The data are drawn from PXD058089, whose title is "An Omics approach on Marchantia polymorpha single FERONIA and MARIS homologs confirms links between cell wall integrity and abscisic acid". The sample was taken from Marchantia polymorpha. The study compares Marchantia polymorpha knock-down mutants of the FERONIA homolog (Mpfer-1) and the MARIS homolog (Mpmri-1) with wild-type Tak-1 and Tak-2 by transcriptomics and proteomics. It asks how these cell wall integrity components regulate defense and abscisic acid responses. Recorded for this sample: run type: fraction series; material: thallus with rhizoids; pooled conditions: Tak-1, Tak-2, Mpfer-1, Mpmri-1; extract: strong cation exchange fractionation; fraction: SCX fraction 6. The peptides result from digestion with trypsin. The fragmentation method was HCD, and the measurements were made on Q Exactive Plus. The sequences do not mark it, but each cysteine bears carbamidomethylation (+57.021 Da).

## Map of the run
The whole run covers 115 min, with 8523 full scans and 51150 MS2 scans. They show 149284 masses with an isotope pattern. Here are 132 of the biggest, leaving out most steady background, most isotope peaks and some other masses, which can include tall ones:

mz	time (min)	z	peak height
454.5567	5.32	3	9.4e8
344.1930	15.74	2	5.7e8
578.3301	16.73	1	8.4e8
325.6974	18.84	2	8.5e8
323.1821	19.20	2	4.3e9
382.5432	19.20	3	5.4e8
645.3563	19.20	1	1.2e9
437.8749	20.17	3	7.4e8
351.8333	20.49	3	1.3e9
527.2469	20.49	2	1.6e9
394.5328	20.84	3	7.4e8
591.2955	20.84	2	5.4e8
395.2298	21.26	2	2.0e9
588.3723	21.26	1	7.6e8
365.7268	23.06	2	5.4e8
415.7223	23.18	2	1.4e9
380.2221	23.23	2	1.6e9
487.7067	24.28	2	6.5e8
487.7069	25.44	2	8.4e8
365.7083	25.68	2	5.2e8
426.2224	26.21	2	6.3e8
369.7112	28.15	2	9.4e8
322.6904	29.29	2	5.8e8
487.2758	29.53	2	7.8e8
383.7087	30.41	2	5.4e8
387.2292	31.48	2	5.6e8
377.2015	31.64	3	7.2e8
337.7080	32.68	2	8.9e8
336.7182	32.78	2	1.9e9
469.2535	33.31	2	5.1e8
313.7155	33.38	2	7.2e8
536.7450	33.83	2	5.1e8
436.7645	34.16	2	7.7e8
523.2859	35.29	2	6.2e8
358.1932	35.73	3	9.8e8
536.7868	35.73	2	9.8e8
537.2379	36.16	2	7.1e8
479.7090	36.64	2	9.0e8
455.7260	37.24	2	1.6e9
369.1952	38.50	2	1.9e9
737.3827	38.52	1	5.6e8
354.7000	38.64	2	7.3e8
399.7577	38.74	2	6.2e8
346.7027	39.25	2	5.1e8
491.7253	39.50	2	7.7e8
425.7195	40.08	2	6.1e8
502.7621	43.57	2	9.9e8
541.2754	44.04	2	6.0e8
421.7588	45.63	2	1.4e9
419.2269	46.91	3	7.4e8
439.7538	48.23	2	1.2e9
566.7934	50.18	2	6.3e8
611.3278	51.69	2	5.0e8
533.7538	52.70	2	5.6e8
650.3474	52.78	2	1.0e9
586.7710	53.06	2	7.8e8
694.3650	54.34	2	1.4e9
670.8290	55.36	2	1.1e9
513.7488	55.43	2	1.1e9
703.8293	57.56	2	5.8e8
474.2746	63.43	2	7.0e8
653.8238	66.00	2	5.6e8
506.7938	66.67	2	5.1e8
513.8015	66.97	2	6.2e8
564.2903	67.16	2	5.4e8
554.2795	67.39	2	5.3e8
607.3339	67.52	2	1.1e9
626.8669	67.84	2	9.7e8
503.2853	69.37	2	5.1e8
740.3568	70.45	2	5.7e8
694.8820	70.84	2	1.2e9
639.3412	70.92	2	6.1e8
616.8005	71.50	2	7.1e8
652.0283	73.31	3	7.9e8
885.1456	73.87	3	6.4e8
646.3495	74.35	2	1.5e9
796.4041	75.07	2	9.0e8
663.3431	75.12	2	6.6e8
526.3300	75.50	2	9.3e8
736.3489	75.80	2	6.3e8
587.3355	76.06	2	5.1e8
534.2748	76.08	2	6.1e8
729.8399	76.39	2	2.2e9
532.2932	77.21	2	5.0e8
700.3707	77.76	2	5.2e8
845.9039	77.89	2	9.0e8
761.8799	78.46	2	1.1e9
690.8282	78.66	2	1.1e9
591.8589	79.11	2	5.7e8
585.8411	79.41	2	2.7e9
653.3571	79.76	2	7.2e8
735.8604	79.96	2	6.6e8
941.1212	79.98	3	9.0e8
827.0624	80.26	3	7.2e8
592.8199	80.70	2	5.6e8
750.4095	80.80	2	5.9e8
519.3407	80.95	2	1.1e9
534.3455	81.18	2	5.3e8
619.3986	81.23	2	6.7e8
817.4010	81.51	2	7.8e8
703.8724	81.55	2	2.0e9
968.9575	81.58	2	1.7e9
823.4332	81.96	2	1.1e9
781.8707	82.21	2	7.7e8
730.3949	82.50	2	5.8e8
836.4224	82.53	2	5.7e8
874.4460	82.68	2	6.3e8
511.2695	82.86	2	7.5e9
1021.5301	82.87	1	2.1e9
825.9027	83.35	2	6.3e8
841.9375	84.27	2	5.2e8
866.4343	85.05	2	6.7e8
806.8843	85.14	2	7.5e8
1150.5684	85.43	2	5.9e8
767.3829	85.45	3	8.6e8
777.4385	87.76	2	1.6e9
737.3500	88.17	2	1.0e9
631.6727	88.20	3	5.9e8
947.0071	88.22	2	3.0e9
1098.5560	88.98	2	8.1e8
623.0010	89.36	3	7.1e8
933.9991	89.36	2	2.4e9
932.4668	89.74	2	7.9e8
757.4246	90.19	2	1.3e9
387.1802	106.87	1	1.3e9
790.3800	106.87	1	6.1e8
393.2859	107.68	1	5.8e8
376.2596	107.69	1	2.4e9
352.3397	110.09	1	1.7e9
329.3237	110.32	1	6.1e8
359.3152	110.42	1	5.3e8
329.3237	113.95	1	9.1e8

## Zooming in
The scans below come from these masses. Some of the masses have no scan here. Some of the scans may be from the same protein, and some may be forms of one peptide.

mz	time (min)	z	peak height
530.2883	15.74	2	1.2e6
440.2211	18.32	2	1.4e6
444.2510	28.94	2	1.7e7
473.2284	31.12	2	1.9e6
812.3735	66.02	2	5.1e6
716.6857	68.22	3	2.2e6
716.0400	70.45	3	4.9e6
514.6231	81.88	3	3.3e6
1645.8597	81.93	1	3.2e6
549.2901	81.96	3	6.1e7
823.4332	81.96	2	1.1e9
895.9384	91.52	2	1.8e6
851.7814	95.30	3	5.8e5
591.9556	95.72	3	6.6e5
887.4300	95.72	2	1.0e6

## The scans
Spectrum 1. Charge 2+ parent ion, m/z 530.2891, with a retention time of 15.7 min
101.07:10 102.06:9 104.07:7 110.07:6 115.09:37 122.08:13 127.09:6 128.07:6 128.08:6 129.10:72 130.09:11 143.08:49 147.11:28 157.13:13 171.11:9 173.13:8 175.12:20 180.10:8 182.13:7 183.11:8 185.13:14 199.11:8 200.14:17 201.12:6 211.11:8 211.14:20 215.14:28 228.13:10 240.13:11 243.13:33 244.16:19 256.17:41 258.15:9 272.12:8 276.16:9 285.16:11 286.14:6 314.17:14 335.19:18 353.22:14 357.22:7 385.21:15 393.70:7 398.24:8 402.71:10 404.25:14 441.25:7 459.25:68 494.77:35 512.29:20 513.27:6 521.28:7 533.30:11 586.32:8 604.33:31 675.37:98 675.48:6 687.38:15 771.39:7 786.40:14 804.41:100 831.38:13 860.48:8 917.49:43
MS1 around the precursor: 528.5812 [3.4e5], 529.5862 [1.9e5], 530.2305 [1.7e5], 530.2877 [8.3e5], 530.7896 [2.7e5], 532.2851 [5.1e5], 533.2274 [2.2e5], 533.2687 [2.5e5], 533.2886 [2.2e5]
Top candidate: AALEAAEKEK [99%]
Ions assigned:
102.06: immonium E
115.09: a2
129.10: y1-H2O
130.09: y1-NH3
143.08: b2
147.11: y1
157.13: int(AL-CO)
185.13: int(AL)
215.14: int(LE-CO)
243.13: int(LE)
256.17: b3
258.15: y2-H2O
272.12: int(EAA)
276.16: y2
357.22: a4
385.21: b4
393.70: y7-H2O++
402.71: y7++
404.25: y3
459.25: y8++
494.77: y9++
521.28: p-H2O++
533.30: y4
586.32: y5-H2O
604.33: y5
675.37: y6
786.40: y7-H2O
804.41: y7
917.49: y8

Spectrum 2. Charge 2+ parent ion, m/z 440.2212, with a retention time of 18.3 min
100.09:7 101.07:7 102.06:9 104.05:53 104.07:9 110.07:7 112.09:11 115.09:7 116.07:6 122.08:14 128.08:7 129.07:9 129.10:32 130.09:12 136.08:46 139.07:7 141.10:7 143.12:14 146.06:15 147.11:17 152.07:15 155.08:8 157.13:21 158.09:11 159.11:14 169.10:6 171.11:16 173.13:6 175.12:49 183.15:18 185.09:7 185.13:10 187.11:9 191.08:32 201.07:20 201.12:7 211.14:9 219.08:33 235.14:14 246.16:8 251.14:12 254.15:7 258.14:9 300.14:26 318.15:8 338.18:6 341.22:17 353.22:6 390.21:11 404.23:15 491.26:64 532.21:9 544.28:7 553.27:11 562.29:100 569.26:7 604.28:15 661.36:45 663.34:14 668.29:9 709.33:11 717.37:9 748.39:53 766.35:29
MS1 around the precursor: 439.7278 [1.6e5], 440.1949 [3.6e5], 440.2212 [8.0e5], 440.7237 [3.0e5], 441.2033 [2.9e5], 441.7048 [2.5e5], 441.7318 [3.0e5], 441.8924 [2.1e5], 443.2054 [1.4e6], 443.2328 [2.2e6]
Top candidate: MSVASSAAR [99%]
Ions assigned:
104.05: immonium M
112.09: immonium R-NH3
143.12: int(VA-CO)
158.09: y1-NH3
159.11: int(SV-CO)
169.10: int(SV-H2O)
171.11: int(VA)
175.12: y1
187.11: int(SV)
191.08: a2
201.07: b2-H2O
219.08: b2
246.16: y2
258.14: int(SVA)
300.14: b3-H2O
318.15: b3
404.23: y4
491.26: y5
544.28: y6-H2O
562.29: y6
661.36: y7
748.39: y8

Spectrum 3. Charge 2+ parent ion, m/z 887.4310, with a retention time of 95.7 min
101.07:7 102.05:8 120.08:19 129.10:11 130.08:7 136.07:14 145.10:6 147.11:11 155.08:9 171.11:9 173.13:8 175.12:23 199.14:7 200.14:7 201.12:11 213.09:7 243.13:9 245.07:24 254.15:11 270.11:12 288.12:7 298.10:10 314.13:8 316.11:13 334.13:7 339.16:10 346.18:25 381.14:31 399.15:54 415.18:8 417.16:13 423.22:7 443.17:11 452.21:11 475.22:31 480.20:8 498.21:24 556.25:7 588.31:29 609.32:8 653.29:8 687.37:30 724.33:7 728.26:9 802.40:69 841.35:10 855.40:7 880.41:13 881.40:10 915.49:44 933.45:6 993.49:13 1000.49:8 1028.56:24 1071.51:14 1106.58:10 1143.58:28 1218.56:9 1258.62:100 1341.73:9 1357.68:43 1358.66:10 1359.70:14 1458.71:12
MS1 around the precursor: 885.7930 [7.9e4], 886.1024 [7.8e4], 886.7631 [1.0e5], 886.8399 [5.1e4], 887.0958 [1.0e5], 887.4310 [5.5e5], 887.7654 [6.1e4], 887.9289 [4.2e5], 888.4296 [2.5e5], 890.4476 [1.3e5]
Top candidate: EDATVDDLIDVIEGNR [99%]
Ions assigned:
102.05: a1
173.13: int(TV-CO)
175.12: y1
201.12: int(TV)
243.13: int(IE)
245.07: b2
288.12: a3
298.10: b3-H2O
316.11: b3
346.18: y3
399.15: b4-H2O
417.16: b4
475.22: y4
498.21: b5-H2O
588.31: y5
687.37: y6
728.26: b7-H2O
802.40: y7
841.35: b8-H2O
915.49: y8
1028.56: y9
1143.58: y10
1258.62: y11
1357.68: y12

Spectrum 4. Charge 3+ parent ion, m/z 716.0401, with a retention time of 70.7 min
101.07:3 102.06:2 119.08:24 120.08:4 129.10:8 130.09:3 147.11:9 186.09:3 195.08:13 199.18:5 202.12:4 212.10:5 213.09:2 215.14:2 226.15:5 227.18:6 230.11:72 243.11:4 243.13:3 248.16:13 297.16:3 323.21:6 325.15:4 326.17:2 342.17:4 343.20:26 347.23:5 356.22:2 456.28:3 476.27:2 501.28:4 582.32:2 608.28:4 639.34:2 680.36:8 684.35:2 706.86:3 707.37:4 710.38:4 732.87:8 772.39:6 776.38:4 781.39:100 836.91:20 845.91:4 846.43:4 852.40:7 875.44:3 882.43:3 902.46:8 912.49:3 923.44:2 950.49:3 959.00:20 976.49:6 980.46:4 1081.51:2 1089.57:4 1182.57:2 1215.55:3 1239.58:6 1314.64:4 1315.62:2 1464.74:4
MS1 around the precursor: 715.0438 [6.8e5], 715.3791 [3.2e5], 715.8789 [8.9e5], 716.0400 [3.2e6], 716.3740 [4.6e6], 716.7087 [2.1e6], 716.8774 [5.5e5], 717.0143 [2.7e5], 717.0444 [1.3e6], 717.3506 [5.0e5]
Top candidate: TQLLEPPKGTTGAGDGFEVTK [99%]
Ions assigned:
101.07: immonium Q
102.06: immonium E
120.08: immonium F
129.10: y1-H2O
130.09: y1-NH3
147.11: y1
186.09: int(GAG)
199.18: int(LL-CO)
202.12: a2
212.10: b2-H2O
213.09: b2-NH3
215.14: int(LE-CO)
226.15: int(PK)
227.18: int(LL)
230.11: b2
243.13: int(LE)
248.16: y2
323.21: int(PPK)
326.17: b3-NH3
343.20: b3
347.23: y3
356.22: int(LLE)
456.28: b4
476.27: y4
582.32: int(PPKGTT)
639.34: b13-NH3++
680.36: y6
684.35: y14++
732.87: y15++
772.39: y16-H2O++
781.39: y16++
836.91: y17-H2O++
845.91: y17++
852.40: y8
902.46: y18++
923.44: y9
950.49: y19-NH3++
959.00: y19++
980.46: y10
1081.51: y11
1182.57: y12
1239.58: y13
1464.74: y15

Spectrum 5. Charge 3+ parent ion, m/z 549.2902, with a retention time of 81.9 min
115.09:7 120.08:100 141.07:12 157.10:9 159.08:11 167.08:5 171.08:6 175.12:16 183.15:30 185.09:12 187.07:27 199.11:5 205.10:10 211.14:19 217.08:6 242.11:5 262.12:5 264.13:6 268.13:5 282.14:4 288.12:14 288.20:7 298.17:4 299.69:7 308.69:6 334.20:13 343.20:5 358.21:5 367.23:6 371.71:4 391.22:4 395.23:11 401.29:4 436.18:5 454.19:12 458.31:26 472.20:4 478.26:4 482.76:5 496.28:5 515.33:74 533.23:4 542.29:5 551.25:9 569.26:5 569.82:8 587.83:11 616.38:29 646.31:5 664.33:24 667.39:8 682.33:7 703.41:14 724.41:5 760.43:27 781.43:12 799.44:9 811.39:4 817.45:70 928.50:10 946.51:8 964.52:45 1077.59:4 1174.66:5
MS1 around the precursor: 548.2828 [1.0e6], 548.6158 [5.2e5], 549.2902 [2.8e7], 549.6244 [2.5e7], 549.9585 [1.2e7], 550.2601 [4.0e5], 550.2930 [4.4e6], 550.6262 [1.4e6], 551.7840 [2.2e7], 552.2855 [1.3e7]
Top candidate: ADTPSPIFGGSTGGLLR [99%]
Ions assigned:
120.08: immonium F
157.10: int(PS-CO)
159.08: a2
167.08: int(PS-H2O)
175.12: y1
183.15: int(PI-CO)
185.09: int(PS)
187.07: b2
199.11: int(TP)
205.10: int(FG)
211.14: int(PI)
217.08: int(DT)
262.12: int(FGG)
264.13: int(PSP-H2O)
282.14: int(PSP)
288.12: b3
288.20: y2
298.17: int(SPI)
299.69: y6-H2O++
308.69: y6++
343.20: y7-H2O++
358.21: int(PIF)
371.71: y8-H2O++
395.23: int(PSPI)
401.29: y3
454.19: b5-H2O
458.31: y4
472.20: b5
482.76: y10++
515.33: y5
542.29: int(PSPIF)
551.25: b6-H2O
569.26: b6
587.83: y12++
616.38: y6
664.33: b7-H2O
682.33: b7
703.41: y7
760.43: y8
799.44: y9-H2O
811.39: b8-H2O
817.45: y9
946.51: y10-H2O
964.52: y10
1174.66: y12

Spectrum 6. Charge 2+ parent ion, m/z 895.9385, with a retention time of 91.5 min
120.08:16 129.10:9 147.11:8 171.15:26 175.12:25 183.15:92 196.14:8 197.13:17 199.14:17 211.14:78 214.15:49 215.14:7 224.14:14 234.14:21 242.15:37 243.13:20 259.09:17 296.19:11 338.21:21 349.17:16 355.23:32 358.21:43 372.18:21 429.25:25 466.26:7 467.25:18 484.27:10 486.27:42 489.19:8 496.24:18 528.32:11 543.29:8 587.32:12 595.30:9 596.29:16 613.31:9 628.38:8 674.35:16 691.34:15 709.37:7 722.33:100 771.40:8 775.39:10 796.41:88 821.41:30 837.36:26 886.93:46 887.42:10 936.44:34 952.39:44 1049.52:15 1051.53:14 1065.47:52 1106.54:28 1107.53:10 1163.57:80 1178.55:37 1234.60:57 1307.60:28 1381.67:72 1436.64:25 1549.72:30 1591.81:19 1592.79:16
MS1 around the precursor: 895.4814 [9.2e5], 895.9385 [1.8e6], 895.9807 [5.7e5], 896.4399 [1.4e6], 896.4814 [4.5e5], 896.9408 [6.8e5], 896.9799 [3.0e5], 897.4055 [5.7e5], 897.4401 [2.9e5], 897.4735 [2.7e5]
Top candidate: QLLEELLDDPEFDSK [99%]
Ions assigned:
120.08: immonium F
129.10: y1-H2O
147.11: y1
214.15: a2
215.14: int(LE-CO)
224.14: b2-H2O
234.14: y2
242.15: b2
243.13: int(LE)
259.09: int(EE)
338.21: b3-NH3
349.17: y3
355.23: b3
372.18: int(LEE)
466.26: b4-H2O
467.25: b4-NH3
484.27: b4
489.19: int(DPEF)
496.24: y4
595.30: b5-H2O
596.29: b5-NH3
613.31: b5
709.37: b6-NH3
722.33: y6
837.36: y7
886.93: p-H2O++
887.42: p-NH3++
952.39: y8
1051.53: b9-H2O
1065.47: y9
1178.55: y10
1307.60: y11
1436.64: y12
1549.72: y13
Likely also present: VVPIFAGGLDFSTPVDR [z=2] - y1 175.12, b2 199.14, b3 296.19, y4 486.27, y5 587.32, y6 674.35, y7 821.41, y8 936.44, y9 1049.52, y10 1106.54, y11 1163.57, y12 1234.60, y13 1381.67, y15 1591.81

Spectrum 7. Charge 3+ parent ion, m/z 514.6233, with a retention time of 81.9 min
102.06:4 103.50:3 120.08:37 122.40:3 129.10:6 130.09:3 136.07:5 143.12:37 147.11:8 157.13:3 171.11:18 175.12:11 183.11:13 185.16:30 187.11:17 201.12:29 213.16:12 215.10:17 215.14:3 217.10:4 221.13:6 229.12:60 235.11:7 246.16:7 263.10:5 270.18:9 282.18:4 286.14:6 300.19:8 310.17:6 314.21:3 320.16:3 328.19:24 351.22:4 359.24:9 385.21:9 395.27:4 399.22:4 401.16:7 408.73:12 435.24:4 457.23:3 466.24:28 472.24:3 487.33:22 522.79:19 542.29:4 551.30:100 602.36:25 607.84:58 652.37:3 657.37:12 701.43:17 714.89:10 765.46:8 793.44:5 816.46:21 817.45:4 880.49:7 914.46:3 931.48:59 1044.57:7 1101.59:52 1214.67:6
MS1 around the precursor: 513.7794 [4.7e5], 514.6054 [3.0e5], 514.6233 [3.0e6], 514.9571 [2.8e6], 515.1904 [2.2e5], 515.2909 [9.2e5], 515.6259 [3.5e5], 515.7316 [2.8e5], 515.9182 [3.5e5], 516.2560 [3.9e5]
Top candidate: IDVIGIDDVDKLAR [99%]
Ions assigned:
143.12: int(IG-CO)
171.11: int(IG)
175.12: y1
185.16: int(VI-CO)
187.11: int(DV-CO)
201.12: a2
213.16: int(VI)
215.10: int(DV)
229.12: b2
246.16: y2
270.18: int(VIG)
286.14: int(GID)
300.19: a3
310.17: b3-H2O
328.19: b3
351.22: y6++
359.24: y3
385.21: int(DVIG)
399.22: int(IGID)
401.16: int(GIDD)
408.73: y7++
466.24: y8++
487.33: y4
522.79: y9++
542.29: y10-H2O++
551.30: y10++
602.36: y5
607.84: y11++
657.37: y12++
701.43: y6
714.89: y13++
816.46: y7
914.46: y8-NH3
931.48: y8
1044.57: y9
1101.59: y10
1214.67: y11

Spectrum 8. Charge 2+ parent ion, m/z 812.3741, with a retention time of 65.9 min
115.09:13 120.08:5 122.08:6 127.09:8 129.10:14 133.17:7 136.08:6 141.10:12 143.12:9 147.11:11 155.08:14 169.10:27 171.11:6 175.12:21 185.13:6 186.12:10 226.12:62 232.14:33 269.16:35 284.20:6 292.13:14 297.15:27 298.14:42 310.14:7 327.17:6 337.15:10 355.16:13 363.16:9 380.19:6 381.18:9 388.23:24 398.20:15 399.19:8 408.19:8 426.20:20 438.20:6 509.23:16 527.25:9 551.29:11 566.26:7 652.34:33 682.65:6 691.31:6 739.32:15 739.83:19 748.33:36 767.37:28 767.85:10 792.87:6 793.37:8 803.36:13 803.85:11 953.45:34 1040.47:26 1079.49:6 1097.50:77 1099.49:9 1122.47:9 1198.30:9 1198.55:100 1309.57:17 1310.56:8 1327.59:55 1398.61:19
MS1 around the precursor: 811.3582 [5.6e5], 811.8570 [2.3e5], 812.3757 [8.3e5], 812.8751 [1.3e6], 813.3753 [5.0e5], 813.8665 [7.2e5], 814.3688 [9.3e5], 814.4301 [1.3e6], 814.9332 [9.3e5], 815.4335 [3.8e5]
Top candidate: AGPAETGSWDTYGVGR [99%]
Ions assigned:
127.09: int(GP-CO)
136.08: immonium Y
141.10: int(PA-CO)
155.08: int(GP)
169.10: int(PA)
175.12: y1
226.12: b3
232.14: y2
269.16: a4
297.15: b4
298.14: int(PAE)
355.16: int(GPAE)
388.23: y4
398.20: a5
399.19: int(PAET)
408.19: b5-H2O
426.20: b5
509.23: b6-H2O
527.25: b6
551.29: y5
566.26: b7-H2O
652.34: y6
691.31: y13-NH3++
739.83: y14-NH3++
748.33: y14++
767.37: y7
767.85: y15-H2O++
803.36: p-H2O++
803.85: p-NH3++
953.45: y8
1040.47: y9
1079.49: y10-H2O
1097.50: y10
1198.55: y11
1309.57: y12-H2O
1310.56: y12-NH3
1327.59: y12
1398.61: y13

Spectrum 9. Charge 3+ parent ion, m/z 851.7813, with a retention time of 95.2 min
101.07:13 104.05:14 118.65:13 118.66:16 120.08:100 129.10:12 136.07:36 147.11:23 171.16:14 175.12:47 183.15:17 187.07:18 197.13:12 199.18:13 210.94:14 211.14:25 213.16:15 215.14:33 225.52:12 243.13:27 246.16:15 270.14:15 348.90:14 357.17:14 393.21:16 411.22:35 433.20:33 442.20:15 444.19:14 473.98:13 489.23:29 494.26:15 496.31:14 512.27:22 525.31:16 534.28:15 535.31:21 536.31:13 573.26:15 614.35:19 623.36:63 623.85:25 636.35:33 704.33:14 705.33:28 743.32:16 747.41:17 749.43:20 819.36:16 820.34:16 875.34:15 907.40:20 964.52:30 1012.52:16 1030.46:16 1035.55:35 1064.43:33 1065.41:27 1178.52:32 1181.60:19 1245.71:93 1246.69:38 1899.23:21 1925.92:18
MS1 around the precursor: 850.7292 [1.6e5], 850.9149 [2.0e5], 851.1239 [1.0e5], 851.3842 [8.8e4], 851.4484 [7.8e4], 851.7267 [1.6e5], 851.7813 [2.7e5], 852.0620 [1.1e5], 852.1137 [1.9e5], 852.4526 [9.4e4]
Top candidate: ELPTAPSM(+15.99)QSTFPLASQLTSTLSK at M+2 [85%] or something unlisted [15%]
Ions assigned:
101.07: immonium Q
104.05: immonium M
120.08: immonium F
129.10: y1-H2O
147.11: y1
215.14: a2
243.13: b2
270.14: int(PTA)
494.26: b5-H2O
512.27: b5
535.31: y5
614.35: y12-H2O++
623.36: y12++
636.35: y6
747.41: y14++
749.43: y7
964.52: y9
1035.55: y10
1245.71: y12
1925.92: y18-NH3

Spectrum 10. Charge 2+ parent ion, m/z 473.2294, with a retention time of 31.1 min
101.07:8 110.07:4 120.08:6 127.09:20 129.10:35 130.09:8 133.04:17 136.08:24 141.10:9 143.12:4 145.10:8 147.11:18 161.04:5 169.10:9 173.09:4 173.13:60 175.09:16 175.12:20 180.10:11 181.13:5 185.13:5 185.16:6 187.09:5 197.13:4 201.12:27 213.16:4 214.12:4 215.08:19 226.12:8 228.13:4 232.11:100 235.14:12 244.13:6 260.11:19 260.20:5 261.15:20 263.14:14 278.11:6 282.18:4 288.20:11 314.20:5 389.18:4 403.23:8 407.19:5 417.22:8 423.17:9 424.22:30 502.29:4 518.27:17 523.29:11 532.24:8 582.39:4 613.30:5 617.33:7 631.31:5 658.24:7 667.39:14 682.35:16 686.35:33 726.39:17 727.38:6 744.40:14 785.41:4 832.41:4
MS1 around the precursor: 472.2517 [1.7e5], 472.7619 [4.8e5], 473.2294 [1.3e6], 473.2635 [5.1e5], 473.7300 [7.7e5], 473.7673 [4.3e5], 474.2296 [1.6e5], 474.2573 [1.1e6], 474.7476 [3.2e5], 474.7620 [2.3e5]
Top candidate: CVYVYNK [99%]
Ions assigned:
129.10: y1-H2O
130.09: y1-NH3
133.04: a1
136.08: immonium Y
147.11: y1
232.11: a2
244.13: y2-NH3
260.11: b2
261.15: y2
407.19: y3-NH3
423.17: b3
424.22: y3
523.29: y4
686.35: y5

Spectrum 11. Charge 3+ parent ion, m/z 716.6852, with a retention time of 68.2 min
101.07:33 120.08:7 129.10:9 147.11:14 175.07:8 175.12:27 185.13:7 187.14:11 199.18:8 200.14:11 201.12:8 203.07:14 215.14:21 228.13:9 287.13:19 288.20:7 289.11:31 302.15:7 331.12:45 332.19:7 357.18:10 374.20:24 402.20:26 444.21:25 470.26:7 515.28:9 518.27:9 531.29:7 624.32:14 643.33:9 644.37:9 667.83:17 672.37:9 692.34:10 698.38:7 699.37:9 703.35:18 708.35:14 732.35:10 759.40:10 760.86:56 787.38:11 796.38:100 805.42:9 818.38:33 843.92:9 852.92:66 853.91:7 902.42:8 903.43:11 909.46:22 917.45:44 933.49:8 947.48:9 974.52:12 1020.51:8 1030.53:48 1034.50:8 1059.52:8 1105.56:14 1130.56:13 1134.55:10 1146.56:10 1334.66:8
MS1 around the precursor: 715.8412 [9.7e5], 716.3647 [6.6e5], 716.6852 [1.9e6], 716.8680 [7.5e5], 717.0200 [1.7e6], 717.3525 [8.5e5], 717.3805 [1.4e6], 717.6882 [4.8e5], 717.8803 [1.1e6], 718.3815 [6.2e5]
Top candidate: SDQLLAGESTGDSKDLLNER [99%]
Ions assigned:
101.07: immonium Q
175.07: a2
175.12: y1
185.13: int(LA)
200.14: int(LN-CO)
203.07: b2
228.13: int(LN)
287.13: y2-NH3
331.12: b3
357.18: int(DQL)
444.21: b4
470.26: int(DQLL)
531.29: y4
644.37: y5
667.83: y12++
732.35: y13++
759.40: y6
760.86: y14++
787.38: y15-H2O++
796.38: y15++
843.92: y16-H2O++
852.92: y16++
909.46: y17++
974.52: y8
1146.56: y10
1334.66: y12

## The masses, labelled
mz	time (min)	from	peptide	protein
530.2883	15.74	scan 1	AALEAAEKEK	Zinc finger CCCH domain-containing protein 19 (A0AAF6B7U4)
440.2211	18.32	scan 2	MSVASSAAR	Photosystem I reaction center subunit II, chloroplastic (A0A176WIF1)
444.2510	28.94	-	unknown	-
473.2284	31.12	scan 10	CVYVYNK	OBG-type G domain-containing protein (A0A176VNV6)
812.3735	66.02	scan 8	AGPAETGSWDTYGVGR	Zinc finger CCCH domain-containing protein 19 (A0AAF6B7U4)
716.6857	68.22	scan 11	SDQLLAGESTGDSKDLLNER	Zinc finger CCCH domain-containing protein 19 (A0AAF6B7U4)
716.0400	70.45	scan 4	TQLLEPPKGTTGAGDGFEVTK	OBG-type G domain-containing protein (A0A176VNV6)
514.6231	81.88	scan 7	IDVIGIDDVDKLAR	OBG-type G domain-containing protein (A0A176VNV6)
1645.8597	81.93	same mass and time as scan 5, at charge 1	ADTPSPIFGGSTGGLLR	Photosystem I reaction center subunit II, chloroplastic (A0A176WIF1)
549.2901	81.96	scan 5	ADTPSPIFGGSTGGLLR	Photosystem I reaction center subunit II, chloroplastic (A0A176WIF1)
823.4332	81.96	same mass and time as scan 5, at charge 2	ADTPSPIFGGSTGGLLR	Photosystem I reaction center subunit II, chloroplastic (A0A176WIF1)
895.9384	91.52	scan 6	QLLEELLDDPEFDSK	Zinc finger CCCH domain-containing protein 19 (A0AAF6B7U4)
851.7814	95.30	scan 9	ELPTAPSM(+15.99)QSTFPLASQLTSTLSK at M+2	Zinc finger CCCH domain-containing protein 19 (A0AAF6B7U4)
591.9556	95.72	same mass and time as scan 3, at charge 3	EDATVDDLIDVIEGNR	OBG-type G domain-containing protein (A0A176VNV6)
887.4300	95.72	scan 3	EDATVDDLIDVIEGNR	OBG-type G domain-containing protein (A0A176VNV6)

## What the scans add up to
- Scans 1, 6, 8, 9 and 11: 5 peptides of Zinc finger CCCH domain-containing protein 19 (Mp_4g08690, A0AAF6B7U4). These scans cover residues 457-476, 916-930, 1289-1322 and 1478-1493 of its 1620 residues.
- Scans 2 and 5: 2 peptides of Photosystem I reaction center subunit II, chloroplastic (AXG93_3017s1420, A0A176WIF1). These scans cover residues 48-56 and 81-97 of its 226 residues.
- Scans 3, 4, 7 and 10: 4 peptides of OBG-type G domain-containing protein (AXG93_1024s1050, A0A176VNV6). These scans cover residues 39-59, 237-252 and 257-277 of its 416 residues.